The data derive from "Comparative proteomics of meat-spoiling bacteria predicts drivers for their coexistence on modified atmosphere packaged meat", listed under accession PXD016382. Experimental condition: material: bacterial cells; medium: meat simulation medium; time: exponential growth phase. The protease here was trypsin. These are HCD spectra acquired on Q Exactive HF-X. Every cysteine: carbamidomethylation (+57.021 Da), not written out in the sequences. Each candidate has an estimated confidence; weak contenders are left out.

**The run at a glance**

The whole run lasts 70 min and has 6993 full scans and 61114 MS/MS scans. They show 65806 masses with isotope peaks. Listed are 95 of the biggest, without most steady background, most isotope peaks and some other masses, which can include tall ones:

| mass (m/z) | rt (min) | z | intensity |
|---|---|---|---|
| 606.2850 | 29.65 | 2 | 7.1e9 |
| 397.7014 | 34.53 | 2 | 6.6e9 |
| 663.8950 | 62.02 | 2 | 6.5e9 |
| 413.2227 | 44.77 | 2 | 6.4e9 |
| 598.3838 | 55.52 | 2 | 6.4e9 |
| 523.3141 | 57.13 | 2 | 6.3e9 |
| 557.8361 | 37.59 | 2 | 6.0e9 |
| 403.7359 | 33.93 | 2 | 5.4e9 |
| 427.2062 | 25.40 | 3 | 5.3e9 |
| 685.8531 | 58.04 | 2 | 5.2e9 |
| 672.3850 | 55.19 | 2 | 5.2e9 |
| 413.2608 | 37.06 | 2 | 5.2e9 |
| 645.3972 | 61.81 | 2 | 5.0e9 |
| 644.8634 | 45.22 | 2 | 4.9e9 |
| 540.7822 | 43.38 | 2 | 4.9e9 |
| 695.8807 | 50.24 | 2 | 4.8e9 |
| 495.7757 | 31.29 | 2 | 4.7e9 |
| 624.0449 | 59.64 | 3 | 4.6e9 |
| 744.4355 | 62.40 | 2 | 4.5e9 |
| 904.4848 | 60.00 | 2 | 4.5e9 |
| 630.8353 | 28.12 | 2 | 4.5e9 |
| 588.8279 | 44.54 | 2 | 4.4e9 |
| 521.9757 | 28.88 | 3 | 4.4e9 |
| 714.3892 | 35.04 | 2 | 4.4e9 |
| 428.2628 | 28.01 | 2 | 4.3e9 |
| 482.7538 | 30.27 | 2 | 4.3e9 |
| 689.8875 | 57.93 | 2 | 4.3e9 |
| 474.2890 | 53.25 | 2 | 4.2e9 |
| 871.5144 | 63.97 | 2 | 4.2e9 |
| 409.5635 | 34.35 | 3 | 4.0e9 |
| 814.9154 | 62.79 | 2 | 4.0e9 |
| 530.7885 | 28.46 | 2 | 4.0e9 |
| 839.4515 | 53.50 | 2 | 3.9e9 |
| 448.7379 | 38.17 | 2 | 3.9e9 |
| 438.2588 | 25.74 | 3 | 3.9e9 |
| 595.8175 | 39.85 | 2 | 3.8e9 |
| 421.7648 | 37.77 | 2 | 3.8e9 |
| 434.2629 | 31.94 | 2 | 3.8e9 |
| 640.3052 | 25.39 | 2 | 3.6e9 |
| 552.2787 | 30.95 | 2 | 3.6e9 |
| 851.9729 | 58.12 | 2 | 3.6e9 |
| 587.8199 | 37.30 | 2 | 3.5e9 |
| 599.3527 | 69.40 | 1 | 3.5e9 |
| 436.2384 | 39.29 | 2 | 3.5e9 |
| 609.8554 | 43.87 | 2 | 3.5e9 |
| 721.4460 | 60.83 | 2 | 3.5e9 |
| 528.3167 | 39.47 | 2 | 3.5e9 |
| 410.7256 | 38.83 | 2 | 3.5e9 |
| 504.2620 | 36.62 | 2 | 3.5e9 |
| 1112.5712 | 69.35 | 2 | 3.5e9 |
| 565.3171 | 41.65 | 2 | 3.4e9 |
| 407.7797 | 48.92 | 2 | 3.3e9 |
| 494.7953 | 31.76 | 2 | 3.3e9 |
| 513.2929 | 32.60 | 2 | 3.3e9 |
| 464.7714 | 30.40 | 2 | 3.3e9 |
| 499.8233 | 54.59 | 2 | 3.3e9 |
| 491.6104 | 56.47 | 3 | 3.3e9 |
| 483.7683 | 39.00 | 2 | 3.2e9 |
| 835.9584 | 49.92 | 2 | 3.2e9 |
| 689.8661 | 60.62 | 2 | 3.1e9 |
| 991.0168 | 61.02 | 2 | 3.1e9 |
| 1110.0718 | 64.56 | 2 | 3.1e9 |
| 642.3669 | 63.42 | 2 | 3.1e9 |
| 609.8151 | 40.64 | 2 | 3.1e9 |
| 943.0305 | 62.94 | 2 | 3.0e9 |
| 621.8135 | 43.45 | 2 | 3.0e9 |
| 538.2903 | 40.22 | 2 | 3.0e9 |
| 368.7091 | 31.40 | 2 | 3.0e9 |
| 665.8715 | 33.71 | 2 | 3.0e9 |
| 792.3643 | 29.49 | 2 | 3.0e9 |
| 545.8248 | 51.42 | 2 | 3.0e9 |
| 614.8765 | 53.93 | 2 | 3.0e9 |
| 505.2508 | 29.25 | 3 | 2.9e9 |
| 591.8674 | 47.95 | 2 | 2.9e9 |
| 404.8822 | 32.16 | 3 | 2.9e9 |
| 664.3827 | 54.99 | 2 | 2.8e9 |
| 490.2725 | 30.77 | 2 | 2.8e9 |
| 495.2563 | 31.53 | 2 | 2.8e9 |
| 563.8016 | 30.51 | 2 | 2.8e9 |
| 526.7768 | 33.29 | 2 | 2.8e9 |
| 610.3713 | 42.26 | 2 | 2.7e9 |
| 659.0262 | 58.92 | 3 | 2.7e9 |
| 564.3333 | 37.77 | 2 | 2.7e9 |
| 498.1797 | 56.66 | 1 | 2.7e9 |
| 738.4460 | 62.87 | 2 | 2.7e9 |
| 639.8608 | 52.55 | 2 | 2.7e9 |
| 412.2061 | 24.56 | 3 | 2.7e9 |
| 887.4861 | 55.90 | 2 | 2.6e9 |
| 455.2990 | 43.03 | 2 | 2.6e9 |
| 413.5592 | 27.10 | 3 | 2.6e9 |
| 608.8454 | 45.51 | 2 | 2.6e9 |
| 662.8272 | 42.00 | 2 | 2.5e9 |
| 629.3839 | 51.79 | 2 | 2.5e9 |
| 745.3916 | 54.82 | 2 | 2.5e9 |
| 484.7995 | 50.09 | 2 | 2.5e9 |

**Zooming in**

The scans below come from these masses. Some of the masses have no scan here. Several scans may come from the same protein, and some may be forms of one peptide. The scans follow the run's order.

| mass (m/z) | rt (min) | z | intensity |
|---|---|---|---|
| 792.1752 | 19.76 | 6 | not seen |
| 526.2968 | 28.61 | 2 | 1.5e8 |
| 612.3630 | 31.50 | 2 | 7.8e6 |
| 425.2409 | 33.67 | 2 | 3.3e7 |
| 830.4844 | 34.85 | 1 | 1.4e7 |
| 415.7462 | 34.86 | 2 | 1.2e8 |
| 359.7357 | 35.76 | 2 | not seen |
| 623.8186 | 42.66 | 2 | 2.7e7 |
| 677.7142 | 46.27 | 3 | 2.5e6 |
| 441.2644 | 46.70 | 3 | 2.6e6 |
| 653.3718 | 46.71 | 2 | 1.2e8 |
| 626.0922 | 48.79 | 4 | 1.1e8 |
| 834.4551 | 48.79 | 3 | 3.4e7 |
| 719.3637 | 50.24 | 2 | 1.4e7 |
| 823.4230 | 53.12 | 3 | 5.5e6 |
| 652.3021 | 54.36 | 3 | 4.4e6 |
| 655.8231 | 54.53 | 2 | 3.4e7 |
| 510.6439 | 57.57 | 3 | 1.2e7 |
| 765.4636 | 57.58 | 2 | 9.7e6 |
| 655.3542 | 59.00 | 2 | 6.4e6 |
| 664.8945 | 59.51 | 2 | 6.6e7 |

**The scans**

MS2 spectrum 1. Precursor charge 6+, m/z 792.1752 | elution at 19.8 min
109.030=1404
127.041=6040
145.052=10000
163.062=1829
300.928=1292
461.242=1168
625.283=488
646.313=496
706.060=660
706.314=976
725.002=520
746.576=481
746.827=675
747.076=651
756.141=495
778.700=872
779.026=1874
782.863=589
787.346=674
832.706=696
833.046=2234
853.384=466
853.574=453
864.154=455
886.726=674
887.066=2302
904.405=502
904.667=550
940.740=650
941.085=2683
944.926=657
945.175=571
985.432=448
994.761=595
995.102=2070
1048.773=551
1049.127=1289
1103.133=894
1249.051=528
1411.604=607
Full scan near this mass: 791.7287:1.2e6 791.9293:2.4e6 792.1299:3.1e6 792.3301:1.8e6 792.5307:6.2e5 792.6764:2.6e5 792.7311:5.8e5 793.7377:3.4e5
Potential peptides: no confident match

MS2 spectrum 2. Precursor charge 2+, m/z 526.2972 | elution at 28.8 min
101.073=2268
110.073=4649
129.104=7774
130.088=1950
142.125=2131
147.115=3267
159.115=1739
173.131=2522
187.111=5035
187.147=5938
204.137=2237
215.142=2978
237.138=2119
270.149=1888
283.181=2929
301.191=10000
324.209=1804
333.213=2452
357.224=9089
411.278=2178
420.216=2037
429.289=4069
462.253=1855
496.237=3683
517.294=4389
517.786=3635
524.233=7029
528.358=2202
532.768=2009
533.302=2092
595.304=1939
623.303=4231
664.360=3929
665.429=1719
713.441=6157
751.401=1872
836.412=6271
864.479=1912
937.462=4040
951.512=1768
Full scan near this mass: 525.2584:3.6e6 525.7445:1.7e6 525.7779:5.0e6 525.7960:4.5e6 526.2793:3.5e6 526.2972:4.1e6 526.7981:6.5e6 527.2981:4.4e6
Potential peptides:
1. VSTVSTTEVK isolated at M+1	fairly confident
Source protein: RND transporter (CKN69_05950, A0A5F0MF32)
Interpreted peaks:
101.073=2268 (?)
110.073=4649 (?)
129.104=7774 (y1-H2O)
130.088=1950 (y1-NH3)
142.125=2131 (?)
147.115=3267 (y1)
159.115=1739 (a2)
173.131=2522 (?)
187.111=5035 (b2)
187.147=5938 (?)
204.137=2237 (?)
215.142=2978 (?)
237.138=2119 (?)
270.149=1888 (b3-H2O)
283.181=2929 (?)
301.191=10000 (?)
324.209=1804 (?)
333.213=2452 (?)
357.224=9089 (?)
411.278=2178 (?)
420.216=2037 (?)
429.289=4069 (?)
462.253=1855 (?)
496.237=3683 (?)
517.294=4389 (?)
517.786=3635 (?)
524.233=7029 (?)
528.358=2202 (?)
532.768=2009 (?)
533.302=2092 (?)
595.304=1939 (?)
623.303=4231 (?)
664.360=3929 (y6)
665.429=1719 (?)
713.441=6157 (?)
751.401=1872 (?)
836.412=6271 (?)
864.479=1912 (y8)
937.462=4040 (?)
951.512=1768 (y9)

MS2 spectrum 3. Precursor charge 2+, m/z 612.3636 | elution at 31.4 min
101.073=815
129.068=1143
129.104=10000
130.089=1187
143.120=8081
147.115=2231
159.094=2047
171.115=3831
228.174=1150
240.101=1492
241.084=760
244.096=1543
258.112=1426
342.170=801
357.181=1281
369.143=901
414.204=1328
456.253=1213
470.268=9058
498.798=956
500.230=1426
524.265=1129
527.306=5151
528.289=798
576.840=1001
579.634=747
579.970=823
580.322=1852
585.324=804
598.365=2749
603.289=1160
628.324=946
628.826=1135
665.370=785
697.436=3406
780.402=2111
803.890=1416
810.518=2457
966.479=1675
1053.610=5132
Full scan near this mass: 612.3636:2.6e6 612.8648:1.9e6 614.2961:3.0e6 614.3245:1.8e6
Potential peptides:
1. AVGGEIVKPPEK	confident
Source protein: VOC family protein (CKN69_10730, A0A2R8A185)
Interpreted peaks:
101.073=815 (?)
129.068=1143 (?)
129.104=10000 (y1-H2O)
130.089=1187 (y1-NH3)
143.120=8081 (a2)
147.115=2231 (y1)
159.094=2047 (?)
171.115=3831 (b2)
228.174=1150 (int. VK)
240.101=1492 (?)
241.084=760 (?)
244.096=1543 (int. GGE)
258.112=1426 (?)
342.170=801 (?)
357.181=1281 (int. GGEI)
369.143=901 (?)
414.204=1328 (b5)
456.253=1213 (?)
470.268=9058 (y4)
498.798=956 (y9(2+))
500.230=1426 (?)
524.265=1129 (?)
527.306=5151 (y10(2+))
528.289=798 (?)
576.840=1001 (y11(2+))
579.634=747 (?)
579.970=823 (?)
580.322=1852 (?)
585.324=804 (?)
598.365=2749 (y5)
603.289=1160 (?)
628.324=946 (?)
628.826=1135 (?)
665.370=785 (?)
697.436=3406 (y6)
780.402=2111 (?)
803.890=1416 (?)
810.518=2457 (y7)
966.479=1675 (?)
1053.610=5132 (y10)

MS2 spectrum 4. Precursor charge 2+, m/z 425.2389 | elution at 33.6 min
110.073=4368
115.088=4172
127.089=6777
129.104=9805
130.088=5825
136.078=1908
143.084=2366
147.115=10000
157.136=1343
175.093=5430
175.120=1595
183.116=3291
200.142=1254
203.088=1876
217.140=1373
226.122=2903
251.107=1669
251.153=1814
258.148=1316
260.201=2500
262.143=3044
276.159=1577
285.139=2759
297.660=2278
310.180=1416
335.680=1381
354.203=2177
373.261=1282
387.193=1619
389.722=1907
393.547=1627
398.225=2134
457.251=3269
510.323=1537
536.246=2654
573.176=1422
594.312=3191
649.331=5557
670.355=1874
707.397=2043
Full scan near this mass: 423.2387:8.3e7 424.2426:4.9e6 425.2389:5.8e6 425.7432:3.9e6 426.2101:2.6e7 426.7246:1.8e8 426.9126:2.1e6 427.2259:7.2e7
Potential peptides:
1. AALHFYK	confident
Source protein: VOC family protein (CKN69_10730, A0A2R8A185)
Interpreted peaks:
110.073=4368 (H immonium)
115.088=4172 (a2)
127.089=6777 (?)
129.104=9805 (y1-H2O)
130.088=5825 (y1-NH3)
136.078=1908 (Y immonium)
143.084=2366 (b2)
147.115=10000 (y1)
157.136=1343 (?)
175.093=5430 (?)
175.120=1595 (?)
183.116=3291 (?)
200.142=1254 (?)
203.088=1876 (?)
217.140=1373 (?)
226.122=2903 (?)
251.107=1669 (?)
251.153=1814 (?)
258.148=1316 (?)
260.201=2500 (?)
262.143=3044 (?)
276.159=1577 (?)
285.139=2759 (?)
297.660=2278 (y4(2+))
310.180=1416 (y2)
335.680=1381 (?)
354.203=2177 (y5(2+))
373.261=1282 (?)
387.193=1619 (?)
389.722=1907 (y6(2+))
393.547=1627 (?)
398.225=2134 (int. LHF)
457.251=3269 (y3)
510.323=1537 (?)
536.246=2654 (?)
573.176=1422 (?)
594.312=3191 (y4)
649.331=5557 (?)
670.355=1874 (?)
707.397=2043 (y5)

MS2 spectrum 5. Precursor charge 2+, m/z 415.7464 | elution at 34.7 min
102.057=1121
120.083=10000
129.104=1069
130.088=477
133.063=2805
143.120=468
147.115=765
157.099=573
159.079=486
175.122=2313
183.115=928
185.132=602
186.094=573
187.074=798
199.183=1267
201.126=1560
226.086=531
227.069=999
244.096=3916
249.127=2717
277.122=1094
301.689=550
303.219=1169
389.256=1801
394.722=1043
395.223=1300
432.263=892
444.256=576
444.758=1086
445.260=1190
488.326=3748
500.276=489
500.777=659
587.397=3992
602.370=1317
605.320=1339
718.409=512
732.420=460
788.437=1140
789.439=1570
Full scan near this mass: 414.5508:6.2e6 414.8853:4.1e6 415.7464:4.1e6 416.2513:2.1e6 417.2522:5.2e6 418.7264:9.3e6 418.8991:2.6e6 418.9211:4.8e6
Potential peptides:
1. DQVVTLR	confident
Source protein: RND transporter (CKN69_05950, A0A5F0MF32)
Interpreted peaks:
102.057=1121 (?)
120.083=10000 (?)
129.104=1069 (?)
130.088=477 (?)
133.063=2805 (?)
143.120=468 (?)
147.115=765 (?)
157.099=573 (?)
159.079=486 (?)
175.122=2313 (y1)
183.115=928 (?)
185.132=602 (?)
186.094=573 (?)
187.074=798 (?)
199.183=1267 (?)
201.126=1560 (?)
226.086=531 (b2-H2O)
227.069=999 (b2-NH3)
244.096=3916 (b2)
249.127=2717 (?)
277.122=1094 (?)
301.689=550 (?)
303.219=1169 (?)
389.256=1801 (y3)
394.722=1043 (?)
395.223=1300 (?)
432.263=892 (?)
444.256=576 (?)
444.758=1086 (?)
445.260=1190 (?)
488.326=3748 (y4)
500.276=489 (?)
500.777=659 (?)
587.397=3992 (y5)
602.370=1317 (?)
605.320=1339 (?)
718.409=512 (?)
732.420=460 (?)
788.437=1140 (?)
789.439=1570 (?)

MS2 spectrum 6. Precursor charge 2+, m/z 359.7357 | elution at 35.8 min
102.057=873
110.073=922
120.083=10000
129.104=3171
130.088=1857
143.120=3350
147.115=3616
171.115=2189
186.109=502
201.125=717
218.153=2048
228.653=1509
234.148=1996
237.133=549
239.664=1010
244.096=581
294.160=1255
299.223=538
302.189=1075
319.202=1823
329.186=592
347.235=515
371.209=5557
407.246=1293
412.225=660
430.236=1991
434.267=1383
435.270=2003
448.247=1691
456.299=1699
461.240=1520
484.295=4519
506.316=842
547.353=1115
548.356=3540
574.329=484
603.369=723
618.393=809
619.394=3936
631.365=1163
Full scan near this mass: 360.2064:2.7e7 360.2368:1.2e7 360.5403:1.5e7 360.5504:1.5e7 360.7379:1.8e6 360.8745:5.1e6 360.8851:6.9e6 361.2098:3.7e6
Potential peptides:
1. VAISLSK isolated at M+1	confident
Source protein: RND transporter (CKN69_05950, A0A5F0MF32)
Interpreted peaks:
102.057=873 (?)
110.073=922 (?)
120.083=10000 (?)
129.104=3171 (y1-H2O)
130.088=1857 (y1-NH3)
143.120=3350 (a2)
147.115=3616 (y1)
171.115=2189 (b2)
186.109=502 (?)
201.125=717 (?)
218.153=2048 (?)
228.653=1509 (?)
234.148=1996 (y2)
237.133=549 (?)
239.664=1010 (?)
244.096=581 (?)
294.160=1255 (?)
299.223=538 (?)
302.189=1075 (?)
319.202=1823 (?)
329.186=592 (?)
347.235=515 (y3)
371.209=5557 (?)
407.246=1293 (?)
412.225=660 (?)
430.236=1991 (?)
434.267=1383 (y4)
435.270=2003 (?)
448.247=1691 (?)
456.299=1699 (?)
461.240=1520 (?)
484.295=4519 (?)
506.316=842 (?)
547.353=1115 (y5)
548.356=3540 (y5 13C)
574.329=484 (?)
603.369=723 (?)
618.393=809 (y6)
619.394=3936 (y6 13C)
631.365=1163 (?)

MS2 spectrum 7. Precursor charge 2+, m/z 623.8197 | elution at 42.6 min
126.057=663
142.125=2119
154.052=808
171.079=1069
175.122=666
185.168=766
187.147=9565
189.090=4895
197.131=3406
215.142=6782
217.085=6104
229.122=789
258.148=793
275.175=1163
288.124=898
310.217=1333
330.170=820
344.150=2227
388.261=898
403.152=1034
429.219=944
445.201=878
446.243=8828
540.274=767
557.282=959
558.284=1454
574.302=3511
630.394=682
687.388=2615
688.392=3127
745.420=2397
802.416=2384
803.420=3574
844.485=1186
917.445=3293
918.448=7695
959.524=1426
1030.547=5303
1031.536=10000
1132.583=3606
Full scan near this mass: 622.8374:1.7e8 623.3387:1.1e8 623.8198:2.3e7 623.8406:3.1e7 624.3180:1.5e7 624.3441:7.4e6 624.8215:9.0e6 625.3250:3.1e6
Potential peptides:
1. SEADVDELIQK	confident
Source protein: VOC family protein (CKN69_10730, A0A2R8A185)
Interpreted peaks:
126.057=663 (?)
142.125=2119 (?)
154.052=808 (?)
171.079=1069 (?)
175.122=666 (?)
185.168=766 (?)
187.147=9565 (?)
189.090=4895 (a2)
197.131=3406 (?)
215.142=6782 (?)
217.085=6104 (b2)
229.122=789 (?)
258.148=793 (y2-NH3)
275.175=1163 (y2)
288.124=898 (b3)
310.217=1333 (?)
330.170=820 (?)
344.150=2227 (int. VDE)
388.261=898 (y3)
403.152=1034 (b4)
429.219=944 (?)
445.201=878 (?)
446.243=8828 (?)
540.274=767 (?)
557.282=959 (?)
558.284=1454 (?)
574.302=3511 (?)
630.394=682 (y5)
687.388=2615 (?)
688.392=3127 (?)
745.420=2397 (y6)
802.416=2384 (?)
803.420=3574 (?)
844.485=1186 (y7)
917.445=3293 (?)
918.448=7695 (?)
959.524=1426 (y8)
1030.547=5303 (?)
1031.536=10000 (?)
1132.583=3606 (?)
Likely also present: ITLDDIQPSSR, charge 2, m/z 622.84; its peaks: 175.122 (y1); 215.142 (b2); 446.243 (y4); 558.284 (b5); 574.302 (y5); 687.388 (y6); 802.416 (y7); 917.445 (y8)

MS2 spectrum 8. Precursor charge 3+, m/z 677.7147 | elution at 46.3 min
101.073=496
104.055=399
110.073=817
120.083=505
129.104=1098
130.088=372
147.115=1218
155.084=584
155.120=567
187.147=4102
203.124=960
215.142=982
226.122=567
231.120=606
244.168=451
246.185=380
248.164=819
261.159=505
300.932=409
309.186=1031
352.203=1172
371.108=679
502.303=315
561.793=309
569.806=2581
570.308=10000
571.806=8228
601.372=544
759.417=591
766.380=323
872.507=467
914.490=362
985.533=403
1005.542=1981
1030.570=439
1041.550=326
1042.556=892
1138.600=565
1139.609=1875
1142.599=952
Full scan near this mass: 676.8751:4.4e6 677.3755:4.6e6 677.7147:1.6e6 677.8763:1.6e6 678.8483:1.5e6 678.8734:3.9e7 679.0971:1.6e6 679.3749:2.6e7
Potential peptides:
1. KVMIETGIQSDNLVQINK isolated at M+1	fairly confident
Source protein: RND transporter (CKN69_05950, A0A5F0MF32)
Interpreted peaks:
101.073=496 (Q immonium)
104.055=399 (M immonium)
110.073=817 (?)
120.083=505 (?)
129.104=1098 (y1-H2O)
130.088=372 (y1-NH3)
147.115=1218 (y1)
155.084=584 (?)
155.120=567 (?)
187.147=4102 (?)
203.124=960 (?)
215.142=982 (?)
226.122=567 (?)
231.120=606 (?)
244.168=451 (?)
246.185=380 (?)
248.164=819 (?)
261.159=505 (y2)
300.932=409 (?)
309.186=1031 (?)
352.203=1172 (?)
371.108=679 (?)
502.303=315 (y4)
561.793=309 (?)
569.806=2581 (?)
570.308=10000 (?)
571.806=8228 (?)
601.372=544 (y5)
759.417=591 (b7)
766.380=323 (?)
872.507=467 (b8)
914.490=362 (?)
985.533=403 (?)
1005.542=1981 (?)
1030.570=439 (y9)
1041.550=326 (?)
1042.556=892 (?)
1138.600=565 (?)
1139.609=1875 (?)
1142.599=952 (?)

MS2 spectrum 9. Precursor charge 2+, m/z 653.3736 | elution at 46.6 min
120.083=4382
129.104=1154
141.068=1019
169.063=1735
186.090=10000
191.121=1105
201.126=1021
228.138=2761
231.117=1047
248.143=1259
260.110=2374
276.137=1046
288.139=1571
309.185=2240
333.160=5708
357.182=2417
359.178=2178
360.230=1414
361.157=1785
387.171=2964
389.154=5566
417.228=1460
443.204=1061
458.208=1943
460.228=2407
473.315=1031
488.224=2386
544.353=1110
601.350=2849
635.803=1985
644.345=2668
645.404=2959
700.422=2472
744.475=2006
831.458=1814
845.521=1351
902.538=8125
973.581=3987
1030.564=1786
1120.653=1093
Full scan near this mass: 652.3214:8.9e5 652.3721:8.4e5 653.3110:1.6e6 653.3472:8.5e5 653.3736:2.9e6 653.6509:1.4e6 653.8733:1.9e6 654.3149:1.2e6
Potential peptides:
1. ANFAGTVTALNVK	confident
Source protein: RND transporter (CKN69_05950, A0A5F0MF32)
Interpreted peaks:
120.083=4382 (F immonium)
129.104=1154 (y1-H2O)
141.068=1019 (?)
169.063=1735 (b2-NH3)
186.090=10000 (b2)
191.121=1105 (?)
201.126=1021 (int. TV)
228.138=2761 (int. LN)
231.117=1047 (?)
248.143=1259 (?)
260.110=2374 (?)
276.137=1046 (?)
288.139=1571 (?)
309.185=2240 (?)
333.160=5708 (b3)
357.182=2417 (?)
359.178=2178 (?)
360.230=1414 (y3)
361.157=1785 (?)
387.171=2964 (b4-NH3)
389.154=5566 (?)
417.228=1460 (?)
443.204=1061 (?)
458.208=1943 (?)
460.228=2407 (?)
473.315=1031 (y4)
488.224=2386 (?)
544.353=1110 (y5)
601.350=2849 (?)
635.803=1985 (?)
644.345=2668 (?)
645.404=2959 (y6)
700.422=2472 (?)
744.475=2006 (y7)
831.458=1814 (?)
845.521=1351 (y8)
902.538=8125 (y9)
973.581=3987 (y10)
1030.564=1786 (?)
1120.653=1093 (y11)
Likely also present: QFQAMVAIGANR, charge 2, m/z 653.35; its peaks: 276.137 (b2); 417.228 (y4); 601.350 (y6); 700.422 (y7); 831.458 (y8); 1030.564 (y10)

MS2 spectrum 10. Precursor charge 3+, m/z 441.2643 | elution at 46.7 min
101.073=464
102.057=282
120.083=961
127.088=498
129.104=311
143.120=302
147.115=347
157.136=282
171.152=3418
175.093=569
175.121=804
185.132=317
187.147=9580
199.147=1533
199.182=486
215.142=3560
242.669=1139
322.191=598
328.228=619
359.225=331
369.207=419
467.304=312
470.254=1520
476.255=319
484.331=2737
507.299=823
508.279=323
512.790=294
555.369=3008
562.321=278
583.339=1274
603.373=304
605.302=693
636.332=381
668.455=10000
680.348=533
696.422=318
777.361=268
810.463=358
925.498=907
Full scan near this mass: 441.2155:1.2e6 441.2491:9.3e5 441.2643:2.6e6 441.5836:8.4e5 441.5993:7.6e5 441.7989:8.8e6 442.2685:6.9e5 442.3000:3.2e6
Potential peptides:
1. VVVVDNLLTGHR	confident
Source protein: UDP-glucose 4-epimerase (galE, A0A7Z8CZ28)
Interpreted peaks:
101.073=464 (?)
102.057=282 (?)
120.083=961 (?)
127.088=498 (?)
129.104=311 (?)
143.120=302 (?)
147.115=347 (?)
157.136=282 (?)
171.152=3418 (a2)
175.093=569 (?)
175.121=804 (y1)
185.132=317 (?)
187.147=9580 (?)
199.147=1533 (b2)
199.182=486 (?)
215.142=3560 (?)
242.669=1139 (?)
322.191=598 (?)
328.228=619 (?)
359.225=331 (?)
369.207=419 (y3)
467.304=312 (?)
470.254=1520 (y4)
476.255=319 (?)
484.331=2737 (?)
507.299=823 (?)
508.279=323 (?)
512.790=294 (y9(2+))
555.369=3008 (?)
562.321=278 (y10(2+))
583.339=1274 (y5)
603.373=304 (?)
605.302=693 (?)
636.332=381 (?)
668.455=10000 (?)
680.348=533 (?)
696.422=318 (y6)
777.361=268 (?)
810.463=358 (y7)
925.498=907 (y8)
Likely also present: TIIAPVLR, charge 2, m/z 441.80; its peaks: 215.142 (b2); 328.228 (b3); 484.331 (y4); 555.369 (y5); 668.455 (y6)

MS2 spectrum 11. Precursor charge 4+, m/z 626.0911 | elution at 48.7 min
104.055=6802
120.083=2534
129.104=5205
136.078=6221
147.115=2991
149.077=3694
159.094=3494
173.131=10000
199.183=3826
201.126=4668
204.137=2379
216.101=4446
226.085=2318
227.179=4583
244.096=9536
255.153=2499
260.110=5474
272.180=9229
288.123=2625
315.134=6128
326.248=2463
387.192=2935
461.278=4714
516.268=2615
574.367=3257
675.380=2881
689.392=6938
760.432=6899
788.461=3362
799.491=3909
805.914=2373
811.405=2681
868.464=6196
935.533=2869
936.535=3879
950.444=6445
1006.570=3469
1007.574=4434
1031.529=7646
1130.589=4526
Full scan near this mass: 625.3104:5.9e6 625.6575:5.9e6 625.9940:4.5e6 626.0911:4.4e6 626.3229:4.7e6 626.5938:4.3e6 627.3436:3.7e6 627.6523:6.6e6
Potential peptides:
1. KDEADLSAQTAKPSVSLADLSNLK	tentative
Source protein: RND transporter (CKN69_05950, A0A5F0MF32), if the peptide is right
Interpreted peaks:
104.055=6802 (?)
120.083=2534 (?)
129.104=5205 (y1-H2O)
136.078=6221 (?)
147.115=2991 (y1)
149.077=3694 (?)
159.094=3494 (?)
173.131=10000 (?)
199.183=3826 (?)
201.126=4668 (?)
204.137=2379 (?)
216.101=4446 (?)
226.085=2318 (?)
227.179=4583 (?)
244.096=9536 (?)
255.153=2499 (?)
260.110=5474 (?)
272.180=9229 (?)
288.123=2625 (?)
315.134=6128 (?)
326.248=2463 (?)
387.192=2935 (?)
461.278=4714 (y4)
516.268=2615 (?)
574.367=3257 (y5)
675.380=2881 (?)
689.392=6938 (y6)
760.432=6899 (y7)
788.461=3362 (?)
799.491=3909 (?)
805.914=2373 (b16-H2O(2+))
811.405=2681 (?)
868.464=6196 (?)
935.533=2869 (?)
936.535=3879 (?)
950.444=6445 (?)
1006.570=3469 (?)
1007.574=4434 (?)
1031.529=7646 (?)
1130.589=4526 (?)

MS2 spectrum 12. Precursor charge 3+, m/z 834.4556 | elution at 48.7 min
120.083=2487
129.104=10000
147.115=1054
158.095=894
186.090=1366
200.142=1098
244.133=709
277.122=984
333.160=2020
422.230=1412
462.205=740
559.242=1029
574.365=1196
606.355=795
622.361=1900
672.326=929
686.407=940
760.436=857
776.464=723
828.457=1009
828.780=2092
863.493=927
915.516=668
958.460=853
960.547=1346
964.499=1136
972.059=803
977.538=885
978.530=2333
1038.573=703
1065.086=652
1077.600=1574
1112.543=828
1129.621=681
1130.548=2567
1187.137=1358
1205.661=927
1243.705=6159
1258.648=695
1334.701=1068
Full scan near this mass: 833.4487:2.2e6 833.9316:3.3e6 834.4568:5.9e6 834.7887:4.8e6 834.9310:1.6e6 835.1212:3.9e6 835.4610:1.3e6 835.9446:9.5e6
Potential peptides:
1. KDEADLSAQTAKPSVSLADLSNLK	fairly confident
Source protein: RND transporter (CKN69_05950, A0A5F0MF32)
Interpreted peaks:
120.083=2487 (?)
129.104=10000 (y1-H2O)
147.115=1054 (y1)
158.095=894 (?)
186.090=1366 (?)
200.142=1098 (int. AK)
244.133=709 (b2)
277.122=984 (?)
333.160=2020 (?)
422.230=1412 (?)
462.205=740 (?)
559.242=1029 (b5)
574.365=1196 (y5)
606.355=795 (?)
622.361=1900 (y12(2+))
672.326=929 (b6)
686.407=940 (y13(2+))
760.436=857 (y7)
776.464=723 (?)
828.457=1009 (precursor-H2O(3+))
828.780=2092 (precursor-NH3(3+))
863.493=927 (y17-NH3(2+))
915.516=668 (y18(2+))
958.460=853 (b9)
960.547=1346 (y9)
964.499=1136 (b19(2+))
972.059=803 (y19(2+))
977.538=885 (?)
978.530=2333 (?)
1038.573=703 (?)
1065.086=652 (y21(2+))
1077.600=1574 (?)
1112.543=828 (b11-H2O)
1129.621=681 (y11-NH3)
1130.548=2567 (b11)
1187.137=1358 (y23(2+))
1205.661=927 (?)
1243.705=6159 (y12)
1258.648=695 (b12)
1334.701=1068 (?)

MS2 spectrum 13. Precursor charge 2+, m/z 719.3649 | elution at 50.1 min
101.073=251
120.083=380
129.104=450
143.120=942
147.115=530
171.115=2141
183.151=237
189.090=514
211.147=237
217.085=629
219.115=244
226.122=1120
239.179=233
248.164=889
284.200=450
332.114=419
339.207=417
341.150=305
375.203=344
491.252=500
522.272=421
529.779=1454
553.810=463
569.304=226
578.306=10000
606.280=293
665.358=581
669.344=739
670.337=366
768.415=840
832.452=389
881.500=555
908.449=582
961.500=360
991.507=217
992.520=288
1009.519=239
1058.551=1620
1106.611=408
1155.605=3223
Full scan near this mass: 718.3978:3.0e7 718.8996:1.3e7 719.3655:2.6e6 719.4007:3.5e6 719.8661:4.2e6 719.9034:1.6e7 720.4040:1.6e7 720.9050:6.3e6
Potential peptides:
1. SEDPQIVFFNNK	confident
Source protein: VOC family protein (CKN69_10730, A0A2R8A185)
Interpreted peaks:
101.073=251 (Q immonium)
120.083=380 (F immonium)
129.104=450 (y1-H2O)
143.120=942 (?)
147.115=530 (y1)
171.115=2141 (?)
183.151=237 (?)
189.090=514 (a2)
211.147=237 (?)
217.085=629 (b2)
219.115=244 (?)
226.122=1120 (?)
239.179=233 (?)
248.164=889 (?)
284.200=450 (?)
332.114=419 (b3)
339.207=417 (?)
341.150=305 (?)
375.203=344 (y3)
491.252=500 (?)
522.272=421 (y4)
529.779=1454 (?)
553.810=463 (y9(2+))
569.304=226 (?)
578.306=10000 (?)
606.280=293 (?)
665.358=581 (?)
669.344=739 (y5)
670.337=366 (?)
768.415=840 (y6)
832.452=389 (?)
881.500=555 (y7)
908.449=582 (?)
961.500=360 (?)
991.507=217 (?)
992.520=288 (?)
1009.519=239 (?)
1058.551=1620 (?)
1106.611=408 (y9)
1155.605=3223 (?)
Likely also present: AVIPPELLDNETK, charge 2, m/z 719.90; its peaks: 171.115 (b2); 248.164 (y2); 284.200 (b3); 491.252 (y4); 606.280 (y5); 832.452 (y7); 961.500 (y8); 1058.551 (y9); 1155.605 (y10)

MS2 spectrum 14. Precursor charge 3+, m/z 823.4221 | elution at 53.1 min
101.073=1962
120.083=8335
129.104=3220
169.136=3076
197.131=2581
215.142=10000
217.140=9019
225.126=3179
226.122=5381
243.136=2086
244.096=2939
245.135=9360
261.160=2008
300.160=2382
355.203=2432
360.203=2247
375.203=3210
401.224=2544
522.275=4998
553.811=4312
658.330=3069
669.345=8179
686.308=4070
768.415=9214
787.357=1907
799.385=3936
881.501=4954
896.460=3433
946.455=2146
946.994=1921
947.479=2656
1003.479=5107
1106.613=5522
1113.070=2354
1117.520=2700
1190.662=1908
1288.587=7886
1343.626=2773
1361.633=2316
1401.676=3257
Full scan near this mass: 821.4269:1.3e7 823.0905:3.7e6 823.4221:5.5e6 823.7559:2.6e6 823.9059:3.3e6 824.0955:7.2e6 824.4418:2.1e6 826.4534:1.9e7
Potential peptides:
1. ELGFQTPEKSEDPQIVFFNNK isolated at M+1	confident
Source protein: VOC family protein (CKN69_10730, A0A2R8A185)
Interpreted peaks:
101.073=1962 (Q immonium)
120.083=8335 (F immonium)
129.104=3220 (y1-H2O)
169.136=3076 (?)
197.131=2581 (?)
215.142=10000 (a2)
217.140=9019 (?)
225.126=3179 (b2-H2O)
226.122=5381 (int. PQ)
243.136=2086 (b2)
244.096=2939 (?)
245.135=9360 (?)
261.160=2008 (y2)
300.160=2382 (b3)
355.203=2432 (int. PEK)
360.203=2247 (?)
375.203=3210 (y3)
401.224=2544 (?)
522.275=4998 (y4)
553.811=4312 (y9(2+))
658.330=3069 (b6-H2O)
669.345=8179 (y5)
686.308=4070 (int. PEKSED)
768.415=9214 (y6)
787.357=1907 (?)
799.385=3936 (?)
881.501=4954 (y7)
896.460=3433 (y15(2+))
946.455=2146 (?)
946.994=1921 (y16(2+))
947.479=2656 (?)
1003.479=5107 (?)
1106.613=5522 (y9)
1113.070=2354 (y19(2+))
1117.520=2700 (?)
1190.662=1908 (?)
1288.587=7886 (?)
1343.626=2773 (b12-H2O)
1361.633=2316 (b12)
1401.676=3257 (?)

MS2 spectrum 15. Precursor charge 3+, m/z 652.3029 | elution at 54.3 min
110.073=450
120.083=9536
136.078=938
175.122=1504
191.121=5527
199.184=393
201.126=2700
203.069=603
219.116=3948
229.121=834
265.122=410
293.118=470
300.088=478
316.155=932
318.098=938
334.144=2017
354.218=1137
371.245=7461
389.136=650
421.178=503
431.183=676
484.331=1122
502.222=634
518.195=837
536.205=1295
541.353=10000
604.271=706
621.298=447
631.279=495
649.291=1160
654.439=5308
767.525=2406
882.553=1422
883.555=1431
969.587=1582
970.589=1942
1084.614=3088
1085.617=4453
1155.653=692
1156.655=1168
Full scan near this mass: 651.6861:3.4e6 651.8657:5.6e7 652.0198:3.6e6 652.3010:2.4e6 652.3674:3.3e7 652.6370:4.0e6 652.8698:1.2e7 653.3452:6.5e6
Potential peptides:
1. DLDGYHWEVAYADSWK	tentative
Source protein: VOC family protein (CKN69_10730, A0A2R8A185), if the peptide is right
Interpreted peaks:
110.073=450 (H immonium)
120.083=9536 (?)
136.078=938 (Y immonium)
175.122=1504 (?)
191.121=5527 (?)
199.184=393 (?)
201.126=2700 (a2)
203.069=603 (?)
219.116=3948 (?)
229.121=834 (b2)
265.122=410 (?)
293.118=470 (?)
300.088=478 (?)
316.155=932 (a3)
318.098=938 (?)
334.144=2017 (?)
354.218=1137 (?)
371.245=7461 (?)
389.136=650 (?)
421.178=503 (?)
431.183=676 (?)
484.331=1122 (?)
502.222=634 (?)
518.195=837 (?)
536.205=1295 (?)
541.353=10000 (?)
604.271=706 (?)
621.298=447 (?)
631.279=495 (?)
649.291=1160 (?)
654.439=5308 (?)
767.525=2406 (?)
882.553=1422 (?)
883.555=1431 (?)
969.587=1582 (?)
970.589=1942 (?)
1084.614=3088 (?)
1085.617=4453 (?)
1155.653=692 (?)
1156.655=1168 (?)

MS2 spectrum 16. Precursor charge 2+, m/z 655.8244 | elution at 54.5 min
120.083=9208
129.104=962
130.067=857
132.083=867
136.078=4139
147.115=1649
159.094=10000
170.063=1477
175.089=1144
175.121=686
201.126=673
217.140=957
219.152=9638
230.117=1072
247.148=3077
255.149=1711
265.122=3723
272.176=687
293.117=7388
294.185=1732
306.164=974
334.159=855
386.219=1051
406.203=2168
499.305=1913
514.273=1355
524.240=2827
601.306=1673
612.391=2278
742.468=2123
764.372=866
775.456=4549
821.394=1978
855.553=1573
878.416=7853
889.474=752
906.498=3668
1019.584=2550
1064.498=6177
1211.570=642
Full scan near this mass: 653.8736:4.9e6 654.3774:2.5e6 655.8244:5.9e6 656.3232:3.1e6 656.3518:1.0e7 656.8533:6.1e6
Potential peptides:
1. VFWGGYSGYFK	confident
Source protein: VOC family protein (CKN69_10730, A0A2R8A185)
Interpreted peaks:
120.083=9208 (F immonium)
129.104=962 (y1-H2O)
130.067=857 (?)
132.083=867 (?)
136.078=4139 (Y immonium)
147.115=1649 (y1)
159.094=10000 (W immonium)
170.063=1477 (?)
175.089=1144 (?)
175.121=686 (?)
201.126=673 (?)
217.140=957 (?)
219.152=9638 (a2)
230.117=1072 (?)
247.148=3077 (b2)
255.149=1711 (?)
265.122=3723 (?)
272.176=687 (?)
293.117=7388 (?)
294.185=1732 (y2)
306.164=974 (int. FW-CO)
334.159=855 (int. FW)
386.219=1051 (?)
406.203=2168 (?)
499.305=1913 (?)
514.273=1355 (y4)
524.240=2827 (y9-NH3(2+))
601.306=1673 (y5)
612.391=2278 (?)
742.468=2123 (?)
764.372=866 (y6)
775.456=4549 (?)
821.394=1978 (y7)
855.553=1573 (?)
878.416=7853 (y8)
889.474=752 (?)
906.498=3668 (?)
1019.584=2550 (?)
1064.498=6177 (y9)
1211.570=642 (y10)

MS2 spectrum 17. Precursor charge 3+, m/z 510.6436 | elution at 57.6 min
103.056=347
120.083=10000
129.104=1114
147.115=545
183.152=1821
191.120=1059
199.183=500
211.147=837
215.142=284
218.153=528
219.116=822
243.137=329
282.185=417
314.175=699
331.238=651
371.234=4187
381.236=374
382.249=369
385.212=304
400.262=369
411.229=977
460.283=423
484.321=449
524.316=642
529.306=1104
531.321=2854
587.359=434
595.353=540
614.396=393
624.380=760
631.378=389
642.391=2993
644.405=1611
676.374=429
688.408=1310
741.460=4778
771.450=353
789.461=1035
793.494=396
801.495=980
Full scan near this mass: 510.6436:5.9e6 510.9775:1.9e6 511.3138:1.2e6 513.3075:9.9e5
Potential peptides:
1. GTKLELFPIAELAK	confident
Source protein: VOC family protein (CKN69_10730, A0A2R8A185)
Interpreted peaks:
103.056=347 (?)
120.083=10000 (F immonium)
129.104=1114 (y1-H2O)
147.115=545 (y1)
183.152=1821 (int. PI-CO)
191.120=1059 (?)
199.183=500 (?)
211.147=837 (int. PI)
215.142=284 (int. LE-CO)
218.153=528 (y2)
219.116=822 (?)
243.137=329 (int. LE)
282.185=417 (int. PIA)
314.175=699 (int. IAE)
331.238=651 (y3)
371.234=4187 (y7(2+))
381.236=374 (?)
382.249=369 (b4-H2O)
385.212=304 (int. AELA)
400.262=369 (b4)
411.229=977 (int. PIAE)
460.283=423 (y4)
484.321=449 (int. KLEL)
524.316=642 (int. PIAEL)
529.306=1104 (b5)
531.321=2854 (y5)
587.359=434 (?)
595.353=540 (int. PIAELA)
614.396=393 (a6)
624.380=760 (b6-H2O)
631.378=389 (?)
642.391=2993 (b6)
644.405=1611 (y6)
676.374=429 (?)
688.408=1310 (?)
741.460=4778 (y7)
771.450=353 (b7-H2O)
789.461=1035 (b7)
793.494=396 (?)
801.495=980 (?)

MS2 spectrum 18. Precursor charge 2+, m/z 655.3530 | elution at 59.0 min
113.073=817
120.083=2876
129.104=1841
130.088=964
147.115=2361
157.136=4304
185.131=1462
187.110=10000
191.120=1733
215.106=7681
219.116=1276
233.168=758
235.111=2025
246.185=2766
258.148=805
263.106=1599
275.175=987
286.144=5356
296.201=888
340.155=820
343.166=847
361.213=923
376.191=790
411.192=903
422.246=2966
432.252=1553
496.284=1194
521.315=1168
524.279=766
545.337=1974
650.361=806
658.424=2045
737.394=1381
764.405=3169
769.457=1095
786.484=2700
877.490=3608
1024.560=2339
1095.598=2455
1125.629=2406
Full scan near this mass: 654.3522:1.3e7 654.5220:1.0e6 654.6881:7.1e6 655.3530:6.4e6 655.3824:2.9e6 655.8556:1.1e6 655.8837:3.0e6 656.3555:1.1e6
Potential peptides:
1. DVAFLNEVFQK	confident
Source protein: UDP-glucose 4-epimerase (galE, A0A7Z8CZ28)
Interpreted peaks:
113.073=817 (?)
120.083=2876 (F immonium)
129.104=1841 (y1-H2O)
130.088=964 (y1-NH3)
147.115=2361 (y1)
157.136=4304 (?)
185.131=1462 (?)
187.110=10000 (a2)
191.120=1733 (int. AF-CO)
215.106=7681 (b2)
219.116=1276 (int. AF)
233.168=758 (?)
235.111=2025 (?)
246.185=2766 (?)
258.148=805 (a3)
263.106=1599 (?)
275.175=987 (y2)
286.144=5356 (b3)
296.201=888 (?)
340.155=820 (?)
343.166=847 (int. NEV)
361.213=923 (?)
376.191=790 (int. EVF)
411.192=903 (?)
422.246=2966 (y3)
432.252=1553 (?)
496.284=1194 (?)
521.315=1168 (y4)
524.279=766 (?)
545.337=1974 (?)
650.361=806 (y5)
658.424=2045 (?)
737.394=1381 (?)
764.405=3169 (y6)
769.457=1095 (?)
786.484=2700 (?)
877.490=3608 (y7)
1024.560=2339 (y8)
1095.598=2455 (y9)
1125.629=2406 (?)

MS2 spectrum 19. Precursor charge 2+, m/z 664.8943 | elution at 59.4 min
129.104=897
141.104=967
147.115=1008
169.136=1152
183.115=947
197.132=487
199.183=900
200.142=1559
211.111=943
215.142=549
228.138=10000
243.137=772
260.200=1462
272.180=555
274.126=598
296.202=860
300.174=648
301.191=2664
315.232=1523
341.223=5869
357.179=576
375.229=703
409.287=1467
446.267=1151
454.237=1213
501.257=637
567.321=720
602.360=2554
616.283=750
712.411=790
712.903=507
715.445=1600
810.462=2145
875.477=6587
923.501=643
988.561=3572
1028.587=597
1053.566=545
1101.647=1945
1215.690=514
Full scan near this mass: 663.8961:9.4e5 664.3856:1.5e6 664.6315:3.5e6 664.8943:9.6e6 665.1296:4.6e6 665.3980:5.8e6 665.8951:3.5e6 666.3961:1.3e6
Potential peptides:
1. INLICLGVADLK	confident
Source protein: VOC family protein (CKN69_10730, A0A2R8A185)
Interpreted peaks:
129.104=897 (y1-H2O)
141.104=967 (?)
147.115=1008 (y1)
169.136=1152 (?)
183.115=947 (?)
197.132=487 (?)
199.183=900 (?)
200.142=1559 (a2)
211.111=943 (b2-NH3)
215.142=549 (?)
228.138=10000 (b2)
243.137=772 (?)
260.200=1462 (y2)
272.180=555 (?)
274.126=598 (int. IC)
296.202=860 (?)
300.174=648 (?)
301.191=2664 (?)
315.232=1523 (?)
341.223=5869 (b3)
357.179=576 (?)
375.229=703 (y3)
409.287=1467 (?)
446.267=1151 (y4)
454.237=1213 (?)
501.257=637 (int. NLIC)
567.321=720 (?)
602.360=2554 (y6)
616.283=750 (?)
712.411=790 (?)
712.903=507 (?)
715.445=1600 (y7)
810.462=2145 (?)
875.477=6587 (y8)
923.501=643 (?)
988.561=3572 (y9)
1028.587=597 (?)
1053.566=545 (?)
1101.647=1945 (y10)
1215.690=514 (y11)

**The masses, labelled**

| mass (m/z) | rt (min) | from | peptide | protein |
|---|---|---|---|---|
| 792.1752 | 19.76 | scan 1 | unknown | - |
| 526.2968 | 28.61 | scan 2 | VSTVSTTEVK isolated at M+1 | RND transporter (A0A5F0MF32) |
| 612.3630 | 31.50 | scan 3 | AVGGEIVKPPEK | VOC family protein (A0A2R8A185) |
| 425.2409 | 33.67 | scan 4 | AALHFYK | VOC family protein (A0A2R8A185) |
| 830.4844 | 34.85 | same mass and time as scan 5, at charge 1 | DQVVTLR | RND transporter (A0A5F0MF32) |
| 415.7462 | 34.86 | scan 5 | DQVVTLR | RND transporter (A0A5F0MF32) |
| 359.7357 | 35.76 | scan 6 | VAISLSK isolated at M+1 | RND transporter (A0A5F0MF32) |
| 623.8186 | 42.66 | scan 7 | SEADVDELIQK | VOC family protein (A0A2R8A185) |
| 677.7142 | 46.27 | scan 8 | KVMIETGIQSDNLVQINK isolated at M+1 | RND transporter (A0A5F0MF32) |
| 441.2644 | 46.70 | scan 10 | VVVVDNLLTGHR | galE |
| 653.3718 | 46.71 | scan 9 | ANFAGTVTALNVK | RND transporter (A0A5F0MF32) |
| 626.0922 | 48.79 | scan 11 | KDEADLSAQTAKPSVSLADLSNLK (uncertain) | RND transporter (A0A5F0MF32), if the peptide is right |
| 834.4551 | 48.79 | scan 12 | KDEADLSAQTAKPSVSLADLSNLK | RND transporter (A0A5F0MF32) |
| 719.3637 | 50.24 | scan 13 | SEDPQIVFFNNK | VOC family protein (A0A2R8A185) |
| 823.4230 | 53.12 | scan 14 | ELGFQTPEKSEDPQIVFFNNK isolated at M+1 | VOC family protein (A0A2R8A185) |
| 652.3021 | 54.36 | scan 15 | DLDGYHWEVAYADSWK (uncertain) | VOC family protein (A0A2R8A185), if the peptide is right |
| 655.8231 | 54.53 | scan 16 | VFWGGYSGYFK | VOC family protein (A0A2R8A185) |
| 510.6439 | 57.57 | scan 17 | GTKLELFPIAELAK | VOC family protein (A0A2R8A185) |
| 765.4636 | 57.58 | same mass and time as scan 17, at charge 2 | GTKLELFPIAELAK | VOC family protein (A0A2R8A185) |
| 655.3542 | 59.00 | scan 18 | DVAFLNEVFQK | galE |
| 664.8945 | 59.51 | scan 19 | INLICLGVADLK | VOC family protein (A0A2R8A185) |

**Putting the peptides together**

- Scans 2, 5, 6, 8, 9 and 12: 6 peptides of RND transporter (CKN69_05950, A0A5F0MF32). These scans cover residues 32-41, 97-140, 149-155 and 244-261 of its 286 residues. Scan 11 may belong here too.
- Scans 3, 4, 7, 13, 14, 16, 17 and 19: 8 peptides of VOC family protein (CKN69_10730, A0A2R8A185). These scans cover residues 4-57, 83-93 and 96-118 of its 144 residues. Scan 15 may belong here too.
- Scans 10 and 18: 2 peptides of UDP-glucose 4-epimerase (galE, A0A7Z8CZ28). These scans cover residues 27-38 and 54-64 of its 329 residues.